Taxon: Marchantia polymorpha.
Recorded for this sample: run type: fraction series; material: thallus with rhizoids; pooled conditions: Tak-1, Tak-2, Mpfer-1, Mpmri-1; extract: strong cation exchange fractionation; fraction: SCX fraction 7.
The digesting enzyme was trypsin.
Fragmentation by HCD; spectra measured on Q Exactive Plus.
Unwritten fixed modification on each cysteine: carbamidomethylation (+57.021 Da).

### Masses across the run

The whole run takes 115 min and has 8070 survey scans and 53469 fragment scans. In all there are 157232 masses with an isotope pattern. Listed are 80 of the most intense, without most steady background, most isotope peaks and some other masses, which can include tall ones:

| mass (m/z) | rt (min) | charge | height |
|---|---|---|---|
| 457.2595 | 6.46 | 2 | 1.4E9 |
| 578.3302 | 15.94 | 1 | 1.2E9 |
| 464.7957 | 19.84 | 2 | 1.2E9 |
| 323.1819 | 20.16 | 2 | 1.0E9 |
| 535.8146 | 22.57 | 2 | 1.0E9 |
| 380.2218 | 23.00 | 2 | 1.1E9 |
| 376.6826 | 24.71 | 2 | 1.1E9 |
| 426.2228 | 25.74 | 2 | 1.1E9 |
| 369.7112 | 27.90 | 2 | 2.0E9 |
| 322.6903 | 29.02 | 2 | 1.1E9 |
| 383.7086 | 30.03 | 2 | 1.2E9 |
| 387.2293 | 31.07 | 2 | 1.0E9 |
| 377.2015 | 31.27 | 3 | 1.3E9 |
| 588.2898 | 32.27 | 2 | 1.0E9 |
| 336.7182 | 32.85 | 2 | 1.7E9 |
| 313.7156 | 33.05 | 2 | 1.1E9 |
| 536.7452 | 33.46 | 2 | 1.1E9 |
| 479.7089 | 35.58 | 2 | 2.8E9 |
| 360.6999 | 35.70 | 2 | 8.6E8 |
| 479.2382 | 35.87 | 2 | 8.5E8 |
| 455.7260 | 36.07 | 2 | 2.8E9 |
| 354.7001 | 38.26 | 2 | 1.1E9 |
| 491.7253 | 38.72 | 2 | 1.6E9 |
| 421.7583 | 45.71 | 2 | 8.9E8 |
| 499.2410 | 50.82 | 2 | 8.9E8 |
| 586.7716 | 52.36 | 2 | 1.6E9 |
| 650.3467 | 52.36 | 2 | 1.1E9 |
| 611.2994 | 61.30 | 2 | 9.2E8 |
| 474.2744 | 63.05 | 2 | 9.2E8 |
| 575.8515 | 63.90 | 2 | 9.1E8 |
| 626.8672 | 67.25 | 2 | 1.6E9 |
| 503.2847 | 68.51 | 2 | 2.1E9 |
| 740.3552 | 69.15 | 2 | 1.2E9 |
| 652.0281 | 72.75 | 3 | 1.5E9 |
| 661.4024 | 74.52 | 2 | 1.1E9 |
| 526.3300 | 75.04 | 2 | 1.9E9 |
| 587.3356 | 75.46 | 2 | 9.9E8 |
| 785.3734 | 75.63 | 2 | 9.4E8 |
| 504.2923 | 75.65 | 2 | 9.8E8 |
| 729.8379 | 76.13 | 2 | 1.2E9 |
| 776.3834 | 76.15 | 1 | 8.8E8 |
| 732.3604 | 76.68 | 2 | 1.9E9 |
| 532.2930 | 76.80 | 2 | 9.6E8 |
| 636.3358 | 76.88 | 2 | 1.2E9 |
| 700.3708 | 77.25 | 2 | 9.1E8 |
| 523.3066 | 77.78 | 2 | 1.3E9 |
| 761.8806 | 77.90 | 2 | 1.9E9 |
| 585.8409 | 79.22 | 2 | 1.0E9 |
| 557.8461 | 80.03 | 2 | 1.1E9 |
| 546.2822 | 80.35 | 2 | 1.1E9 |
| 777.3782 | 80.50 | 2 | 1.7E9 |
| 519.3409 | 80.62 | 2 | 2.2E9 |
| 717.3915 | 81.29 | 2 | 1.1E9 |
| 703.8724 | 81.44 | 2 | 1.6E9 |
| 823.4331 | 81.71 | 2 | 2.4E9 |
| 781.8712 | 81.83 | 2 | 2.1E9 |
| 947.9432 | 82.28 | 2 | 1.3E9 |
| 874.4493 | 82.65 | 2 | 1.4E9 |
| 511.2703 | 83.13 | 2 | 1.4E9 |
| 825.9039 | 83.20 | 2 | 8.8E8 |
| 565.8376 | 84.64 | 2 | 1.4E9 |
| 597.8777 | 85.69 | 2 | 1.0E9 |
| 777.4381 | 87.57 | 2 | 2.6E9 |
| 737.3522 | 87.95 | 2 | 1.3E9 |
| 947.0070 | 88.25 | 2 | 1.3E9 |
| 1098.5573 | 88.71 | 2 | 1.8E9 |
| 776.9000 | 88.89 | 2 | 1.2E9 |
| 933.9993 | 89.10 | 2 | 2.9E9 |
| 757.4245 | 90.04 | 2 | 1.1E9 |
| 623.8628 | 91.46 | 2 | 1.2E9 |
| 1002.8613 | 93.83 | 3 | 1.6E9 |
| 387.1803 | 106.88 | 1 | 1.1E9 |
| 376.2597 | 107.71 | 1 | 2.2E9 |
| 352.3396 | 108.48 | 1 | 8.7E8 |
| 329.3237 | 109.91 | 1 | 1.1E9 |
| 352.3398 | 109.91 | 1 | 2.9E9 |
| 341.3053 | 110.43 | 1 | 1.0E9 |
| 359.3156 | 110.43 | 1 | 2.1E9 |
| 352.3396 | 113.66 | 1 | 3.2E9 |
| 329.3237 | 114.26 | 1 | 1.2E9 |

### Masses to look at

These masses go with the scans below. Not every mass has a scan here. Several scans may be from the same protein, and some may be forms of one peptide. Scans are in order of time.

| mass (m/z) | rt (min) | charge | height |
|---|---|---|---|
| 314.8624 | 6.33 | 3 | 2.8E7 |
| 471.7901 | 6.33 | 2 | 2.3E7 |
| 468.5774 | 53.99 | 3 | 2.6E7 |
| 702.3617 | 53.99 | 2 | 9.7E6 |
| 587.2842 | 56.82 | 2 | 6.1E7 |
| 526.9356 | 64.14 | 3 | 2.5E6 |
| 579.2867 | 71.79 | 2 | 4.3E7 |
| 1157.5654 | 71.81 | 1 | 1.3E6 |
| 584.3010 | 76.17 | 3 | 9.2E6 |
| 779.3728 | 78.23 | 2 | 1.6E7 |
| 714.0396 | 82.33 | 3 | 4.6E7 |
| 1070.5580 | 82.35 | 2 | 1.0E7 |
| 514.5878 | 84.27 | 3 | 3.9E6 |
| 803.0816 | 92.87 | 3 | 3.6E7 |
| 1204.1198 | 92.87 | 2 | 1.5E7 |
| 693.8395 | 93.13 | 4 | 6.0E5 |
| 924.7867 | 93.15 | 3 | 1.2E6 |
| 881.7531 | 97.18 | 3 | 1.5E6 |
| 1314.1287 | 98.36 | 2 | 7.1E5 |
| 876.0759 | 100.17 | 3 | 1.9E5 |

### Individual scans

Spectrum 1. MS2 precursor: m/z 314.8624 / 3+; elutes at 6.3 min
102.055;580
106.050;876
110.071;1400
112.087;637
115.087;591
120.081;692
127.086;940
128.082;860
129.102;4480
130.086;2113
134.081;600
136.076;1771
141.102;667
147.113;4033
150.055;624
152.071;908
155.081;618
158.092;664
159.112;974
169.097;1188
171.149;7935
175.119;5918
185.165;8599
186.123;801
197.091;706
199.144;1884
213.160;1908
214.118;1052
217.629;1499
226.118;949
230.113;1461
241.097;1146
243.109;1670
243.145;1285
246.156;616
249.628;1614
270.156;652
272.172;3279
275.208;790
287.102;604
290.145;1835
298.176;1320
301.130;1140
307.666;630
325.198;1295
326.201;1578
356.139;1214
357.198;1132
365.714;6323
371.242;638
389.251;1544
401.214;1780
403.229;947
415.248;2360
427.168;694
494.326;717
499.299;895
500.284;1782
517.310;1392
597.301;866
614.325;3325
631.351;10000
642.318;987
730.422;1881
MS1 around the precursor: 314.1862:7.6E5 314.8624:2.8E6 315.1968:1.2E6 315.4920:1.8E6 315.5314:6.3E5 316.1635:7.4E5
Interpreted peaks: 147.113 [y1], 275.208 [y2], 389.251 [y3], 517.310 [y4], 631.351 [y5], 730.422 [y6], 365.714 [y6++], 415.248 [y7++], 213.160 [b2], 129.102 [y1-H2O], 130.086 [y1-NH3], 371.242 [y3-H2O], 499.299 [y4-H2O], 500.284 [y4-NH3], 614.325 [y5-NH3], 307.666 [y5-NH3++], 357.198 [y6-NH3++], 185.165 [a2], 171.149 [VV-CO internal], 186.123 [VN-CO internal], 199.144 [VV internal], 214.118 [VN internal], 243.109 [NQ internal], 243.145 [NK internal]
Top hit: LVVNQNKK
How sure: 99%
Protein: Clathrin heavy chain (AXG93_2402s1260, A0A176VTJ1)

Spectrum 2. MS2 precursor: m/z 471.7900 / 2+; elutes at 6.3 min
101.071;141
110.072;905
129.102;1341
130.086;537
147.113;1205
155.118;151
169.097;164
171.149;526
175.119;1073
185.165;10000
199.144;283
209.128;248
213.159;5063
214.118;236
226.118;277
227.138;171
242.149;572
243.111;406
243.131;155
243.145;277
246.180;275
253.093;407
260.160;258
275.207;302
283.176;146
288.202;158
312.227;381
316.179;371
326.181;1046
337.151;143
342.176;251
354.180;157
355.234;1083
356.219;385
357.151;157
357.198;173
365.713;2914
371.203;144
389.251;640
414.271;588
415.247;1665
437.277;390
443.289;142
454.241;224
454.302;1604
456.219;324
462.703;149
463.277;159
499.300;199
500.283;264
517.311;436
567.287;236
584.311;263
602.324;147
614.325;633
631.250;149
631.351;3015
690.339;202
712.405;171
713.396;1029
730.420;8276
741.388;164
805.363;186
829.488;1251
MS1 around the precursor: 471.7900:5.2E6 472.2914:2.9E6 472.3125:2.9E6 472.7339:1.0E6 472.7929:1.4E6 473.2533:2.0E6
The same neutral mass as scan 1, in a different charge state and at about the same time. Recurring here: scan 1's y1, y2, y3, y4, y5, y6, y6++ and y7++.
Interpreted peaks: 147.113 [y1], 275.207 [y2], 389.251 [y3], 517.311 [y4], 631.351 [y5], 316.179 [y5++], 730.420 [y6], 365.713 [y6++], 829.488 [y7], 415.247 [y7++], 213.159 [b2], 312.227 [b3], 129.102 [y1-H2O], 130.086 [y1-NH3], 499.300 [y4-H2O], 500.283 [y4-NH3], 614.325 [y5-NH3], 713.396 [y6-NH3], 357.198 [y6-NH3++], 185.165 [a2], 463.277 [precursor-NH3++], 171.149 [VV-CO internal], 199.144 [VV internal], 214.118 [VN internal], 243.145 [NK internal], 342.176 [VNQ internal], 357.151 [NQN internal], 371.203 [QNK internal], 456.219 [VNQN internal], 101.071 [imm. Q]
Top hit: LVVNQNKK
How sure: 99%
Protein: Clathrin heavy chain (AXG93_2402s1260, A0A176VTJ1)

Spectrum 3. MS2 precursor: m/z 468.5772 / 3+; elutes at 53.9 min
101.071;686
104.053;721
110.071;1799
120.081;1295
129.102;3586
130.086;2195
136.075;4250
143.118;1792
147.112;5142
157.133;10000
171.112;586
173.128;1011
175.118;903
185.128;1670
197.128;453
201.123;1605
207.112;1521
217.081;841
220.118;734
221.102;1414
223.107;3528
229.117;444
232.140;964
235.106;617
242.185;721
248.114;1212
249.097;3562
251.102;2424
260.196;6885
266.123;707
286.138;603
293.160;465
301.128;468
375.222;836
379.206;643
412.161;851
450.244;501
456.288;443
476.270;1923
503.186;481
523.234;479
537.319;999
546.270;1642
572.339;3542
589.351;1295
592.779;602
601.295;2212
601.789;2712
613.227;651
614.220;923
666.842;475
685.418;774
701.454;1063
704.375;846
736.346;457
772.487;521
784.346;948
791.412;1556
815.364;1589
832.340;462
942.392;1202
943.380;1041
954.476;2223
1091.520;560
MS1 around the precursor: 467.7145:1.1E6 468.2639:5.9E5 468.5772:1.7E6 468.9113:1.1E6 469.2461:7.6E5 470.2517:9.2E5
Interpreted peaks: 147.112 [y1], 260.196 [y2], 375.222 [y3], 476.270 [y4], 589.351 [y5], 704.375 [y6], 791.412 [y7], 954.476 [y8], 546.270 [y9++], 666.842 [y11++], 185.128 [b2], 450.244 [b4], 815.364 [b7], 129.102 [y1-H2O], 130.086 [y1-NH3], 242.185 [y2-H2O], 601.295 [y10-H2O++], 601.789 [y10-NH3++], 157.133 [a2], 201.123 [DL-CO internal], 217.081 [TD internal], 223.107 [YS-CO internal], 229.117 [DL internal], 251.102 [YS internal], 266.123 [QH internal], 301.128 [HY internal], 379.206 [LQH internal], 503.186 [HYSD internal], 101.071 [imm. Q], 110.071 [imm. H], 136.075 [imm. Y]
Top hit: ALQHYSDLTDIK
How sure: 99%
Protein: Clathrin heavy chain (AXG93_2402s1260, A0A176VTJ1)

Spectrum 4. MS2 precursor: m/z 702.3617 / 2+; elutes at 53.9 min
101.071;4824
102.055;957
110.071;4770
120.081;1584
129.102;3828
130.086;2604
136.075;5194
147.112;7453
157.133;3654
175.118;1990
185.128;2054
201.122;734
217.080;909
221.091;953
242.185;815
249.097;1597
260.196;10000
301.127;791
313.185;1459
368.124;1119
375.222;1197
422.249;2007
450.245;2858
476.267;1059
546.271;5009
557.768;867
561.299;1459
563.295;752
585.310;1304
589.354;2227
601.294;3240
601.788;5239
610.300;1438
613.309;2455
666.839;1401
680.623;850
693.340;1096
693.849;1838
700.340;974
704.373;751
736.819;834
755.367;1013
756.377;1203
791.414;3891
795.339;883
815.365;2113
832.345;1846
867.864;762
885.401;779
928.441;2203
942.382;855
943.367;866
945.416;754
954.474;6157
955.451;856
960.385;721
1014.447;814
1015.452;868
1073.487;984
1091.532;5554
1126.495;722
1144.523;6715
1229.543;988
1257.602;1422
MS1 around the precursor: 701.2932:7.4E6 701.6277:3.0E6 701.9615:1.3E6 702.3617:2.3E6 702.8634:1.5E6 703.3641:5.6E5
The same neutral mass as scan 3, in a different charge state and at about the same time. Recurring here: scan 3's y3, y4, y5, y6, y7, y8, y9++ and y11++.
Interpreted peaks: 147.112 [y1], 260.196 [y2], 375.222 [y3], 476.267 [y4], 589.354 [y5], 704.373 [y6], 791.414 [y7], 954.474 [y8], 1091.532 [y9], 546.271 [y9++], 610.300 [y10++], 666.839 [y11++], 185.128 [b2], 313.185 [b3], 450.245 [b4], 613.309 [b5], 700.340 [b6], 815.365 [b7], 928.441 [b8], 1144.523 [b10], 1257.602 [b11], 129.102 [y1-H2O], 130.086 [y1-NH3], 242.185 [y2-H2O], 601.294 [y10-H2O++], 601.788 [y10-NH3++], 157.133 [a2], 422.249 [a4], 585.310 [a5], 693.849 [precursor-NH3++], 217.080 [TD internal], 301.127 [HY internal], 101.071 [imm. Q], 110.071 [imm. H], 136.075 [imm. Y]
Top hit: ALQHYSDLTDIK
How sure: 99%
Protein: Clathrin heavy chain (AXG93_2402s1260, A0A176VTJ1)

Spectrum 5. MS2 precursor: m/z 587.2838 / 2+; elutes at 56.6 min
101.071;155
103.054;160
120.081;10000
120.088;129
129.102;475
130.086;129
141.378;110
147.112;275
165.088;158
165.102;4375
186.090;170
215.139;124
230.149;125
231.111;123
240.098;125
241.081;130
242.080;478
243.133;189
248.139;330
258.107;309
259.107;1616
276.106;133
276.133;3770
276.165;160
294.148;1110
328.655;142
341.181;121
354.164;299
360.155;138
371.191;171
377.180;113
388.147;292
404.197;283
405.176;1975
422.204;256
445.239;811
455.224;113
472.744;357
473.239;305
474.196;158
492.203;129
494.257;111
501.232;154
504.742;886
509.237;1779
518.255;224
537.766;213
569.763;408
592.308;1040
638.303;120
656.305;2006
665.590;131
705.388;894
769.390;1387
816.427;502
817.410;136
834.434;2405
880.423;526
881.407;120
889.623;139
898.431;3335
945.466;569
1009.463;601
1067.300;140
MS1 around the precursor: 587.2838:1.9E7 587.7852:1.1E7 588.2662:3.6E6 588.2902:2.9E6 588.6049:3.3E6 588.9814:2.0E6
Interpreted peaks: 147.112 [y1], 294.148 [y2], 422.204 [y3], 509.237 [y4], 656.305 [y5], 328.655 [y5++], 769.390 [y6], 898.431 [y7], 276.133 [b2], 405.176 [b3], 518.255 [b4], 880.423 [b7], 129.102 [y1-H2O], 130.086 [y1-NH3], 230.149 [y2-CH4SO], 404.197 [y3-H2O], 445.239 [y4-CH4SO], 592.308 [y5-CH4SO], 705.388 [y6-CH4SO], 834.434 [y7-CH4SO], 881.407 [y7-NH3], 504.742 [y8-H2O++], 259.107 [b2-NH3], 388.147 [b3-NH3], 501.232 [b4-NH3], 248.139 [a2], 377.180 [a3], 215.139 [EL-CO internal], 240.098 [QE-H2O internal], 243.133 [EL internal], 258.107 [QE internal], 371.191 [QEL internal], 101.071 [imm. Q], 120.081 [imm. F]
Top hit: FQELFSQM(ox)K
How sure: 99%
Protein: Clathrin heavy chain (AXG93_2402s1260, A0A176VTJ1)

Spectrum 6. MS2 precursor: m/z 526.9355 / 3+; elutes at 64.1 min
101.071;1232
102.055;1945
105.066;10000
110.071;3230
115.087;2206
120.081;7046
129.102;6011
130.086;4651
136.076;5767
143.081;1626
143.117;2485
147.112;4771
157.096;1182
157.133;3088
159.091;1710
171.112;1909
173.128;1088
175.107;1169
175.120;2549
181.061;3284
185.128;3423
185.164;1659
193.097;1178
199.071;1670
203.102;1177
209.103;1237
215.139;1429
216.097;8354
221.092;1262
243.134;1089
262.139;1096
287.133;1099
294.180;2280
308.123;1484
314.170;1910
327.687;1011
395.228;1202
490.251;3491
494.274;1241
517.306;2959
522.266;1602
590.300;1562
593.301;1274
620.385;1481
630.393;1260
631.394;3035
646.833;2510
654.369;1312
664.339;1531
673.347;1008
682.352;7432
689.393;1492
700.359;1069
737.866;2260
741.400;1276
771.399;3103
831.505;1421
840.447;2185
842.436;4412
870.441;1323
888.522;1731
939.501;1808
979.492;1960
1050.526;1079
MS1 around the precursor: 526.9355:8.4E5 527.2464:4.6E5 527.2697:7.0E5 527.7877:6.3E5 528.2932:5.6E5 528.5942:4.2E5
Interpreted peaks: 147.112 [y1], 294.180 [y2], 395.228 [y3], 700.359 [y6], 771.399 [y7], 842.436 [y8], 979.492 [y9], 490.251 [y9++], 1050.526 [y10], 646.833 [y12++], 682.352 [y13++], 216.097 [b2], 287.133 [b3], 129.102 [y1-H2O], 130.086 [y1-NH3], 673.347 [y13-H2O++], 737.866 [y14-NH3++], 199.071 [b2-NH3], 115.087 [AA-CO internal], 143.081 [AA internal], 209.103 [AH internal], 215.139 [LE-CO internal], 243.134 [LE internal], 101.071 [imm. Q], 102.055 [imm. E], 110.071 [imm. H], 120.081 [imm. F]
Top hit: SQALEAHAASFATFK
How sure: 99%
Protein: Clathrin heavy chain (AXG93_2402s1260, A0A176VTJ1)
Another precursor seems to contribute: LAESPPWVR (2+), giving 175.120 [y1], 185.128 [b2], 314.170 [b3], 654.369 [y5], 741.400 [y6], 870.441 [y7]

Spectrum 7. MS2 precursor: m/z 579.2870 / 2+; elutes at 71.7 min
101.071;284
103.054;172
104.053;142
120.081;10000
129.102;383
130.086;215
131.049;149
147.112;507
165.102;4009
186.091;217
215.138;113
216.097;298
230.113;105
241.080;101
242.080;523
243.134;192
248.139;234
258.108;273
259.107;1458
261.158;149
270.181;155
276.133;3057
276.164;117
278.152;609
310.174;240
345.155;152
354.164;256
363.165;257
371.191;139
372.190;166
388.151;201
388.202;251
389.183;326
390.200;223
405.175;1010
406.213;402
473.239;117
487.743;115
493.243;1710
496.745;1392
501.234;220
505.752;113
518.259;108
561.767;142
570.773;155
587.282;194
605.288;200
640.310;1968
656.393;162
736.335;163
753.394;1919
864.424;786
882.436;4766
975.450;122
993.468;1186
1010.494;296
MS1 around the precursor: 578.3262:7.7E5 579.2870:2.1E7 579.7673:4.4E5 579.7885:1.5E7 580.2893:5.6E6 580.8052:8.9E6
Relative to scan 5, the neutral mass is about 15.99 Da lighter. The peaks in common include scan 5's b2, b3, b4 and y1. Moved by the same mass: that scan's y2 to 278.152, y3 to 406.213, y4 to 493.243, y5 to 640.310, y6 to 753.394.
Interpreted peaks: 147.112 [y1], 278.152 [y2], 406.213 [y3], 493.243 [y4], 640.310 [y5], 753.394 [y6], 882.436 [y7], 1010.494 [y8], 505.752 [y8++], 276.133 [b2], 405.175 [b3], 518.259 [b4], 129.102 [y1-H2O], 130.086 [y1-NH3], 388.202 [y3-H2O], 389.183 [y3-NH3], 864.424 [y7-H2O], 496.745 [y8-H2O++], 259.107 [b2-NH3], 388.151 [b3-NH3], 501.234 [b4-NH3], 248.139 [a2], 570.773 [precursor-NH3++], 215.138 [EL-CO internal], 216.097 [SQ internal], 230.113 [QE-CO internal], 243.134 [EL internal], 258.108 [QE internal], 261.158 [LF internal], 345.155 [FSQ-H2O internal], 363.165 [FSQ internal], 371.191 [QEL internal], 372.190 [ELF-H2O internal], 390.200 [ELF internal], 101.071 [imm. Q], 104.053 [imm. M], 120.081 [imm. F]
Top hit: FQELFSQMK
How sure: 99%
Protein: Clathrin heavy chain (AXG93_2402s1260, A0A176VTJ1)

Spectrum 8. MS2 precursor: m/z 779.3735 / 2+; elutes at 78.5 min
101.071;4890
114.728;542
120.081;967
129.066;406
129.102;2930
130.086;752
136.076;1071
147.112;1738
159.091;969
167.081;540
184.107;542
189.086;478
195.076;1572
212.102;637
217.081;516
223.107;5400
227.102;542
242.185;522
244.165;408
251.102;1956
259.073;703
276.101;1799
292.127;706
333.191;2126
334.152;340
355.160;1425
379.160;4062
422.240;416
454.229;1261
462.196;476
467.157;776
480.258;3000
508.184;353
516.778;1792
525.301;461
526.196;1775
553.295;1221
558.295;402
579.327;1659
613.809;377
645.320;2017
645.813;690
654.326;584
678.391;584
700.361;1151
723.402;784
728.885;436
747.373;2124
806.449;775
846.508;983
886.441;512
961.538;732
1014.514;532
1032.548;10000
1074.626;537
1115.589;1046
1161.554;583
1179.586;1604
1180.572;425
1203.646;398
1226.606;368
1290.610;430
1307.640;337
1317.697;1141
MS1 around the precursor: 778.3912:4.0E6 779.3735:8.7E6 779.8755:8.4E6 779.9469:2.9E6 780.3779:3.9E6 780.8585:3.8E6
Interpreted peaks: 147.112 [y1], 333.191 [y2], 480.258 [y3], 579.327 [y4], 678.391 [y5], 806.449 [y6], 1032.548 [y8], 516.778 [y8++], 1179.586 [y9], 1307.640 [y10], 654.326 [y10++], 251.102 [b2], 379.160 [b3], 526.196 [b4], 129.102 [y1-H2O], 130.086 [y1-NH3], 1115.589 [y9-CH4SO], 1290.610 [y10-NH3], 645.320 [y10-H2O++], 645.813 [y10-NH3++], 462.196 [b4-CH4SO], 508.184 [b4-H2O], 1161.554 [b10-CH4SO], 223.107 [a2], 747.373 [precursor-CH4SO++], 227.102 [PE internal], 276.101 [QM(ox) internal], 292.127 [YQ internal], 334.152 [FW internal], 355.160 [PEQ internal], 454.229 [PEQV internal], 553.295 [PEQVV internal], 700.361 [PEQVVF internal], 101.071 [imm. Q], 120.081 [imm. F], 136.076 [imm. Y], 159.091 [imm. W]
Top hit: SYQM(ox)PEQVVFWK
How sure: 99%
Protein: Clathrin heavy chain (AXG93_2402s1260, A0A176VTJ1)
Another precursor seems to contribute: IKNEIDPTLIAGFK (2+), giving 242.185 [b2], 422.240 [y4], 846.508 [y8], 961.538 [y9], 1317.697 [y12]

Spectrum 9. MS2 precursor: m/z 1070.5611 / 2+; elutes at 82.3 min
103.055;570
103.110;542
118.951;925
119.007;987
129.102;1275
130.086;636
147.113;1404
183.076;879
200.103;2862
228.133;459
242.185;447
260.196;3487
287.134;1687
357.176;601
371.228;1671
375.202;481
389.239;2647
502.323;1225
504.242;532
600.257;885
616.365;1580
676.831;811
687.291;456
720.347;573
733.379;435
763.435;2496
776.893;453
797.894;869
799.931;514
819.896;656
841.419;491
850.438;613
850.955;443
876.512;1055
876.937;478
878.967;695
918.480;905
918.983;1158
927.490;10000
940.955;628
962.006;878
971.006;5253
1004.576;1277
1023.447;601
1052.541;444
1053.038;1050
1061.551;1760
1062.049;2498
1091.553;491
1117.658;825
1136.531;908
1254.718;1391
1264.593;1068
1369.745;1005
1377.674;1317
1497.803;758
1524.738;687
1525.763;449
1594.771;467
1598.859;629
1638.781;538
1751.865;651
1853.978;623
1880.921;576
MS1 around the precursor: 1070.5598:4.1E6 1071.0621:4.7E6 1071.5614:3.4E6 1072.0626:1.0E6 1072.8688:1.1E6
Interpreted peaks: 147.113 [y1], 260.196 [y2], 389.239 [y3], 502.323 [y4], 616.365 [y5], 763.435 [y6], 876.512 [y7], 1004.576 [y8], 1117.658 [y9], 1254.718 [y10], 1369.745 [y11], 1497.803 [y12], 1598.859 [y13], 799.931 [y13++], 878.967 [y15++], 1853.978 [y16], 927.490 [y16++], 971.006 [y17++], 200.103 [b2], 287.134 [b3], 1023.447 [b10], 1136.531 [b11], 1264.593 [b12], 1377.674 [b13], 1524.738 [b14], 1638.781 [b15], 819.896 [b15++], 1751.865 [b16], 1880.921 [b17], 940.955 [b17++], 129.102 [y1-H2O], 130.086 [y1-NH3], 242.185 [y2-H2O], 371.228 [y3-H2O], 918.480 [y16-H2O++], 918.983 [y16-NH3++], 962.006 [y17-H2O++], 183.076 [b2-NH3], 1061.551 [precursor-H2O++], 1062.049 [precursor-NH3++], 228.133 [NI internal], 357.176 [NIE internal], 375.202 [IFN internal], 504.242 [FNIE internal], 600.257 [PGTTQD internal]
Top hit: AQSPGTTQDHLQIFNIELK
How sure: 90%
Protein: Clathrin heavy chain (AXG93_2402s1260, A0A176VTJ1)

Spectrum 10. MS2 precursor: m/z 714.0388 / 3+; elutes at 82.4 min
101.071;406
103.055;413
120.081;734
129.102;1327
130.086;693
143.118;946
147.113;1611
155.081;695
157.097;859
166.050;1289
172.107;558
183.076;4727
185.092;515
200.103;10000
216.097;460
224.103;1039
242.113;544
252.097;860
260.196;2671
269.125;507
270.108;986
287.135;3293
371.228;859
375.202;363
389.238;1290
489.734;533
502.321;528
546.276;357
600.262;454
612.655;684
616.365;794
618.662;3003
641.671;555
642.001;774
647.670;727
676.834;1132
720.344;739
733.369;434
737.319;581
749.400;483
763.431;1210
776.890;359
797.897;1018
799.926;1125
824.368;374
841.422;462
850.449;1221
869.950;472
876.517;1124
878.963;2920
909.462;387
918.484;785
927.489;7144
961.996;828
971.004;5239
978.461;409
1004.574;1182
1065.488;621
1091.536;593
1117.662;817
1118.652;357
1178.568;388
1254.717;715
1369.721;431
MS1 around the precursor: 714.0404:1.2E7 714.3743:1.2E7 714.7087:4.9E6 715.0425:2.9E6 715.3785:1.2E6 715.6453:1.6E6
The same neutral mass as scan 9, in a different charge state and at about the same time. The peaks in common include scan 9's y7, y8, y9, y10, y13++, y15++, y16++ and y17++.
Interpreted peaks: 147.113 [y1], 260.196 [y2], 389.238 [y3], 502.321 [y4], 616.365 [y5], 763.431 [y6], 876.517 [y7], 1004.574 [y8], 1117.662 [y9], 1254.717 [y10], 749.400 [y12++], 799.926 [y13++], 850.449 [y14++], 878.963 [y15++], 927.489 [y16++], 618.662 [y16+++], 971.004 [y17++], 647.670 [y17+++], 200.103 [b2], 287.135 [b3], 129.102 [y1-H2O], 130.086 [y1-NH3], 371.228 [y3-H2O], 869.950 [y15-H2O++], 918.484 [y16-H2O++], 961.996 [y17-H2O++], 183.076 [b2-NH3], 269.125 [b3-H2O], 270.108 [b3-NH3], 172.107 [a2], 155.081 [PG internal], 157.097 [SP-CO internal], 185.092 [SP internal], 216.097 [QS internal], 224.103 [SPG-H2O internal], 242.113 [SPG internal], 375.202 [IFN internal], 600.262 [PGTTQD internal], 101.071 [imm. Q], 120.081 [imm. F]
Top hit: AQSPGTTQDHLQIFNIELK
How sure: 99%
Protein: Clathrin heavy chain (AXG93_2402s1260, A0A176VTJ1)

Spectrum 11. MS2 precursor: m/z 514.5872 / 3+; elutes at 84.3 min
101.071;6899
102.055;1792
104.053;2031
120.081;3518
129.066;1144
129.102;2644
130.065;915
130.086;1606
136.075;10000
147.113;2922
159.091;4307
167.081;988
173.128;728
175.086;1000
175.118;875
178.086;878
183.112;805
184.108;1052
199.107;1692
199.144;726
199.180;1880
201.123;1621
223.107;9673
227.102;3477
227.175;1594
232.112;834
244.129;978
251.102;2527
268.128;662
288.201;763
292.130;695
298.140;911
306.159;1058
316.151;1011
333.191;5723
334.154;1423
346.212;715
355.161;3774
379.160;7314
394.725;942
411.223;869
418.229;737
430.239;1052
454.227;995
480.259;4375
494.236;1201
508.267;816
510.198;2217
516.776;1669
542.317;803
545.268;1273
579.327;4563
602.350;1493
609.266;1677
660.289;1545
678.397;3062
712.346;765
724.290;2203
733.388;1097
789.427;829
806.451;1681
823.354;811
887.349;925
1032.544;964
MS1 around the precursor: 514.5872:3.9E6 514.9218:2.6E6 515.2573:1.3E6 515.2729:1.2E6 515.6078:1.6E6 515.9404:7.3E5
Against scan 8, this peptide measures about 15.99 Da lighter. Shared peaks include that scan's y1, y2, y3, y4, y5, y6, y8 and y8++. Moved by the same mass: that scan's b4 to 510.198.
Interpreted peaks: 147.113 [y1], 333.191 [y2], 480.259 [y3], 579.327 [y4], 678.397 [y5], 806.451 [y6], 1032.544 [y8], 516.776 [y8++], 251.102 [b2], 379.160 [b3], 510.198 [b4], 129.102 [y1-H2O], 130.086 [y1-NH3], 789.427 [y6-NH3], 508.267 [y8-NH3++], 223.107 [a2], 199.107 [PE-CO internal], 199.144 [VV internal], 227.102 [PE internal], 292.130 [YQ internal], 306.159 [FW-CO internal], 334.154 [FW internal], 346.212 [VVF internal], 355.161 [PEQ internal], 454.227 [PEQV internal], 101.071 [imm. Q], 102.055 [imm. E], 104.053 [imm. M], 120.081 [imm. F], 136.075 [imm. Y], 159.091 [imm. W]
Top hit: SYQMPEQVVFWK
How sure: 99%
Protein: Clathrin heavy chain (AXG93_2402s1260, A0A176VTJ1)
Another precursor seems to contribute: EKPEDLVMALAEAK (3+), giving 418.229 [y4], 602.350 [y6], 712.346 [b6], 733.388 [y7]

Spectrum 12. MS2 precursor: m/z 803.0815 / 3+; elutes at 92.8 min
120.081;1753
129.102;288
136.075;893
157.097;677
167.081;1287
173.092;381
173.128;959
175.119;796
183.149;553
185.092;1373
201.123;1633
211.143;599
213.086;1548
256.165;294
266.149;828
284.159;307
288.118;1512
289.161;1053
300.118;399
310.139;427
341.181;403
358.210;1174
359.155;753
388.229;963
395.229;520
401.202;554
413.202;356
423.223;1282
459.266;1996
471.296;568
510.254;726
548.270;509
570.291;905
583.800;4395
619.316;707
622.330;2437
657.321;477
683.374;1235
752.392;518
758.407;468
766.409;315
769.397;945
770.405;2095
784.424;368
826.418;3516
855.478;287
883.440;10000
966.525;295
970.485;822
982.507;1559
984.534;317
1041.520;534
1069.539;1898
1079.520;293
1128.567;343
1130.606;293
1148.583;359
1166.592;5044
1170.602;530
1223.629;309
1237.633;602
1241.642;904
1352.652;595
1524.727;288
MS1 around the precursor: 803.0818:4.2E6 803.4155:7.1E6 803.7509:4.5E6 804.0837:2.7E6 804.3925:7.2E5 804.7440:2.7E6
Interpreted peaks: 175.119 [y1], 289.161 [y2], 388.229 [y3], 459.266 [y4], 622.330 [y5], 769.397 [y6], 826.418 [y7], 883.440 [y8], 982.507 [y9], 1069.539 [y10], 1166.592 [y11], 583.800 [y11++], 1237.633 [y12], 619.316 [y12++], 1352.652 [y13], 1524.727 [y15], 201.123 [b2], 413.202 [b4], 510.254 [b5], 770.405 [b7], 984.534 [b9], 1170.602 [b11], 1241.642 [b12], 1148.583 [y11-H2O], 752.392 [b7-H2O], 966.525 [b9-H2O], 1223.629 [b12-H2O], 173.128 [a2], 129.102 [VG-CO internal], 157.097 [VG internal], 167.081 [SP-H2O internal], 173.092 [TA internal], 183.149 [PI-CO internal], 185.092 [SP internal], 211.143 [PI internal], 213.086 [PD internal], 266.149 [PSV-H2O internal], 284.159 [PSV internal], 288.118 [TAD internal], 300.118 [SPD internal], 310.139 [PDP internal], 341.181 [PSVG internal], 358.210 [PIF internal], 359.155 [TADA internal], 401.202 [LTAD internal], 423.223 [PDPI internal], 471.296 [PIFL internal], 570.291 [PDPIF internal], 683.374 [PDPIFL internal], 120.081 [imm. F], 136.075 [imm. Y]
Top hit: ISPDPIFLTADAPSVGGFYAVNR
How sure: 99%
Protein: Clathrin heavy chain (AXG93_2402s1260, A0A176VTJ1)

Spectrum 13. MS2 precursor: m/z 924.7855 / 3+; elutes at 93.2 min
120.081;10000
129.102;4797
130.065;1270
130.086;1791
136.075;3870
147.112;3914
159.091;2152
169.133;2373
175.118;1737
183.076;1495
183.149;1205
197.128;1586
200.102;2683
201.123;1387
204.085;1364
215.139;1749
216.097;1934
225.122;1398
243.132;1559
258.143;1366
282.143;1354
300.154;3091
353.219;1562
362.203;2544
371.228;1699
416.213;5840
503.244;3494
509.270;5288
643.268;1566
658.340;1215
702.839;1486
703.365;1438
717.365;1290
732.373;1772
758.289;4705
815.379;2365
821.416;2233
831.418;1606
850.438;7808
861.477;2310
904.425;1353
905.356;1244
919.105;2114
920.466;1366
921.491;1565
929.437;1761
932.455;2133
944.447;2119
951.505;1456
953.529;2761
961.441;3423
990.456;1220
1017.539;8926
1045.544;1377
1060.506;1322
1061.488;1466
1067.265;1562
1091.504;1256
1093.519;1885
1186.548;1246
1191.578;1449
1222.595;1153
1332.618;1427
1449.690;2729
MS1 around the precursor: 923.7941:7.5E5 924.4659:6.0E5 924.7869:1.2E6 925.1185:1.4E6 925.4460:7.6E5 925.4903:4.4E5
Interpreted peaks: 147.112 [y1], 362.203 [y3], 821.416 [y7], 1017.539 [y9], 509.270 [y9++], 961.441 [y17++], 1222.595 [y21++], 815.379 [y21+++], 703.365 [b6], 850.438 [b7], 129.102 [y1-H2O], 130.086 [y1-NH3], 258.143 [y2-NH3], 732.373 [y6-H2O], 904.425 [y16-NH3++], 120.081 [b2-H2O++], 300.154 [ADL internal], 643.268 [PPDFAD internal]
Top hit: KQADLFFPPDFADDFPVAM(ox)QISQK as its M+1 isotope
How sure: 90%
Protein: Clathrin heavy chain (AXG93_2402s1260, A0A176VTJ1)

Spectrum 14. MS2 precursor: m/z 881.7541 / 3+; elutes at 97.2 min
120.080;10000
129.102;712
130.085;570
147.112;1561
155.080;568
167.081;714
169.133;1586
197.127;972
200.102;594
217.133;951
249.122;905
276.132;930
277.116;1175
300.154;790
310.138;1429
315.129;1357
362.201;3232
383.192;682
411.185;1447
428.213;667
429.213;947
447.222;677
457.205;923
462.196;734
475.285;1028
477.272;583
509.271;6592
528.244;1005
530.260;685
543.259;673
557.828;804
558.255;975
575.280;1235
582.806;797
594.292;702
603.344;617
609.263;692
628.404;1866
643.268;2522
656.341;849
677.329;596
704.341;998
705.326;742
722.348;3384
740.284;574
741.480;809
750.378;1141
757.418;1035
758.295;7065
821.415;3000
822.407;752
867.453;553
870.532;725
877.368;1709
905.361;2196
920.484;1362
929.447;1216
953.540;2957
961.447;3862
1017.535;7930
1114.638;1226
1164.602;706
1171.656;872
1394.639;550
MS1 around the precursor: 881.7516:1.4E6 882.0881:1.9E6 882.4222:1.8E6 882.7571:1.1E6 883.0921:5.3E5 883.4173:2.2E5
Interpreted peaks: 147.112 [y1], 362.201 [y3], 475.285 [y4], 603.344 [y5], 750.378 [y6], 821.415 [y7], 920.484 [y8], 1017.535 [y9], 509.271 [y9++], 1164.602 [y10], 582.806 [y10++], 961.447 [y17++], 200.102 [b2], 315.129 [b3], 428.213 [b4], 575.280 [b5], 722.348 [b6], 129.102 [y1-H2O], 130.085 [y1-NH3], 757.418 [y7-CH4SO], 953.540 [y9-CH4SO], 477.272 [y9-CH4SO++], 929.447 [y17-CH4SO++], 411.185 [b4-NH3], 558.255 [b5-NH3], 704.341 [b6-H2O], 705.326 [b6-NH3], 169.133 [PV-CO internal], 197.127 [PV internal], 300.154 [ADL internal], 310.138 [PPD internal], 447.222 [ADLF internal], 457.205 [FPPD internal], 528.244 [PPDFA internal], 543.259 [PVAM(ox)Q internal], 643.268 [PPDFAD internal], 656.341 [PVAM(ox)QI internal], 120.080 [imm. F]
Top hit: QADLFFPPDFADDFPVAM(ox)QISQK
How sure: 99%
Protein: Clathrin heavy chain (AXG93_2402s1260, A0A176VTJ1)

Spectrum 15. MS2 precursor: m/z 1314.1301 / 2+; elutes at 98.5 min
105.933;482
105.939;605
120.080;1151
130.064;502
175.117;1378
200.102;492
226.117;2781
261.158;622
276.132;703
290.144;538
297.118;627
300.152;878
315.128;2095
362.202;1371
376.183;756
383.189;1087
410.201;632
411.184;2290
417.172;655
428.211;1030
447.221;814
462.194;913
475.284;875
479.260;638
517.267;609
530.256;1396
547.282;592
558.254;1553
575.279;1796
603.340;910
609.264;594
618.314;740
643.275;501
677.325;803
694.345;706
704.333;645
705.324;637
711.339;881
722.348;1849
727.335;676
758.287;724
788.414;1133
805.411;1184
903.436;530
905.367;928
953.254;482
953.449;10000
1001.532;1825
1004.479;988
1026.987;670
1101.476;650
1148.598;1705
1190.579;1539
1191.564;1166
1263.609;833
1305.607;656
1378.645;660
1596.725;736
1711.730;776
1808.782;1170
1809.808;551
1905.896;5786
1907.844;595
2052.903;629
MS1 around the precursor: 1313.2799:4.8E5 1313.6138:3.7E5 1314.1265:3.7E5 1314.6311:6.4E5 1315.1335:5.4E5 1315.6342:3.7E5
Relative to scan 14, the neutral mass is about 15.99 Da lighter. The peaks in common include that scan's b2, b3, b4, b5, b6, y3, y4 and y5. Shifted by that mass, divided by the ion's charge: that scan's y7 to 805.411, y9 to 1001.532, y10 to 1148.598, y17++ to 953.449.
Interpreted peaks: 362.202 [y3], 475.284 [y4], 603.340 [y5], 805.411 [y7], 1001.532 [y9], 1148.598 [y10], 1263.609 [y11], 1378.645 [y12], 1905.896 [y17], 953.449 [y17++], 1026.987 [y18++], 200.102 [b2], 315.128 [b3], 428.211 [b4], 575.279 [b5], 722.348 [b6], 297.118 [b3-H2O], 410.201 [b4-H2O], 411.184 [b4-NH3], 558.254 [b5-NH3], 704.333 [b6-H2O], 705.324 [b6-NH3], 547.282 [a5], 1305.607 [precursor-NH3++], 261.158 [LF internal], 300.152 [ADL internal], 376.183 [DLF internal], 447.221 [ADLF internal], 120.080 [imm. F]
Top hit: QADLFFPPDFADDFPVAMQISQK
How sure: 99%
Protein: Clathrin heavy chain (AXG93_2402s1260, A0A176VTJ1)

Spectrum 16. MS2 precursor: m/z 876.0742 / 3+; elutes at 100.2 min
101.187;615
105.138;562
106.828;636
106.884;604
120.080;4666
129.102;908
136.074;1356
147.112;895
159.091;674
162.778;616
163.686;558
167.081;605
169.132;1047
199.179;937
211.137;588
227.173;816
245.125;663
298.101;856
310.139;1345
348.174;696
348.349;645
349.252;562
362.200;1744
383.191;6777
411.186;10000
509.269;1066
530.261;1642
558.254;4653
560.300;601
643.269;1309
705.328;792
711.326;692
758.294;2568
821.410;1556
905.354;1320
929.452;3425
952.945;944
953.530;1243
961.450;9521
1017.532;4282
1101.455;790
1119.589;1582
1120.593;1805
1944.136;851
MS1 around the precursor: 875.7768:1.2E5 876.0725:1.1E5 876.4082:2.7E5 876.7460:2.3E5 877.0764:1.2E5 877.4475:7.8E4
Compared with scan 14, this peptide measures about 17.04 Da lighter. Shared peaks include that scan's y1, y3, y7, y9, y9++ and y17++. Moved by the same mass: that scan's b5 to 558.254.
Interpreted peaks: 147.112 [y1], 362.200 [y3], 821.410 [y7], 1017.532 [y9], 509.269 [y9++], 961.450 [y17++], 298.101 [b3], 411.186 [b4], 558.254 [b5], 705.328 [b6], 129.102 [y1-H2O], 953.530 [y9-CH4SO], 929.452 [y17-CH4SO++], 952.945 [y17-NH3++], 383.191 [a4], 530.261 [a5], 245.125 [FP internal], 310.139 [PPD internal], 643.269 [PPDFAD internal], 120.080 [imm. F]
Top hit: (pyro)-QADLFFPPDFADDFPVAM(ox)QISQK
How sure: 90%
Protein: Clathrin heavy chain (AXG93_2402s1260, A0A176VTJ1)

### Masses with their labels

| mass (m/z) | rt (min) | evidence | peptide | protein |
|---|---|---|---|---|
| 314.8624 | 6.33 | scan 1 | LVVNQNKK | Clathrin heavy chain (A0A176VTJ1) |
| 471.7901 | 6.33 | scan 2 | LVVNQNKK | Clathrin heavy chain (A0A176VTJ1) |
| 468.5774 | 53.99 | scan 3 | ALQHYSDLTDIK | Clathrin heavy chain (A0A176VTJ1) |
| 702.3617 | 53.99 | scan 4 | ALQHYSDLTDIK | Clathrin heavy chain (A0A176VTJ1) |
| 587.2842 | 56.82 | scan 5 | FQELFSQM(ox)K | Clathrin heavy chain (A0A176VTJ1) |
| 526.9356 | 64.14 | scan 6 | SQALEAHAASFATFK | Clathrin heavy chain (A0A176VTJ1) |
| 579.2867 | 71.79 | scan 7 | FQELFSQMK | Clathrin heavy chain (A0A176VTJ1) |
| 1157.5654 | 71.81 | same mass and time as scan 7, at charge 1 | FQELFSQMK | Clathrin heavy chain (A0A176VTJ1) |
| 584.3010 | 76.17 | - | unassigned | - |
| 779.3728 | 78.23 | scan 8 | SYQM(ox)PEQVVFWK | Clathrin heavy chain (A0A176VTJ1) |
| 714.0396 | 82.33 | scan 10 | AQSPGTTQDHLQIFNIELK | Clathrin heavy chain (A0A176VTJ1) |
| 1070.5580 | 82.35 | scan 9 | AQSPGTTQDHLQIFNIELK | Clathrin heavy chain (A0A176VTJ1) |
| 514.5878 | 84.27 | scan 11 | SYQMPEQVVFWK | Clathrin heavy chain (A0A176VTJ1) |
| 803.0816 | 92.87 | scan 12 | ISPDPIFLTADAPSVGGFYAVNR | Clathrin heavy chain (A0A176VTJ1) |
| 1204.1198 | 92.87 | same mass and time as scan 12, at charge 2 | ISPDPIFLTADAPSVGGFYAVNR | Clathrin heavy chain (A0A176VTJ1) |
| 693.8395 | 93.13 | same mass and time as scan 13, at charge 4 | KQADLFFPPDFADDFPVAM(ox)QISQK as its M+1 isotope | Clathrin heavy chain (A0A176VTJ1) |
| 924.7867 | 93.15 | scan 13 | KQADLFFPPDFADDFPVAM(ox)QISQK as its M+1 isotope | Clathrin heavy chain (A0A176VTJ1) |
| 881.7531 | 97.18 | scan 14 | QADLFFPPDFADDFPVAM(ox)QISQK | Clathrin heavy chain (A0A176VTJ1) |
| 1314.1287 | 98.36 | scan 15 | QADLFFPPDFADDFPVAMQISQK | Clathrin heavy chain (A0A176VTJ1) |
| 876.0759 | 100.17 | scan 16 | (pyro)-QADLFFPPDFADDFPVAM(ox)QISQK | Clathrin heavy chain (A0A176VTJ1) |

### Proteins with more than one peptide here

- Scans 1, 2, 3, 4, 5, 6, 7, 8, 9, 10, 11, 12, 13, 14, 15 and 16: 9 peptides of Clathrin heavy chain (AXG93_2402s1260, A0A176VTJ1). These scans cover residues 84-102, 107-118, 201-215, 259-282, 311-333, 381-389, 451-458 and 640-651 of its 1702 residues.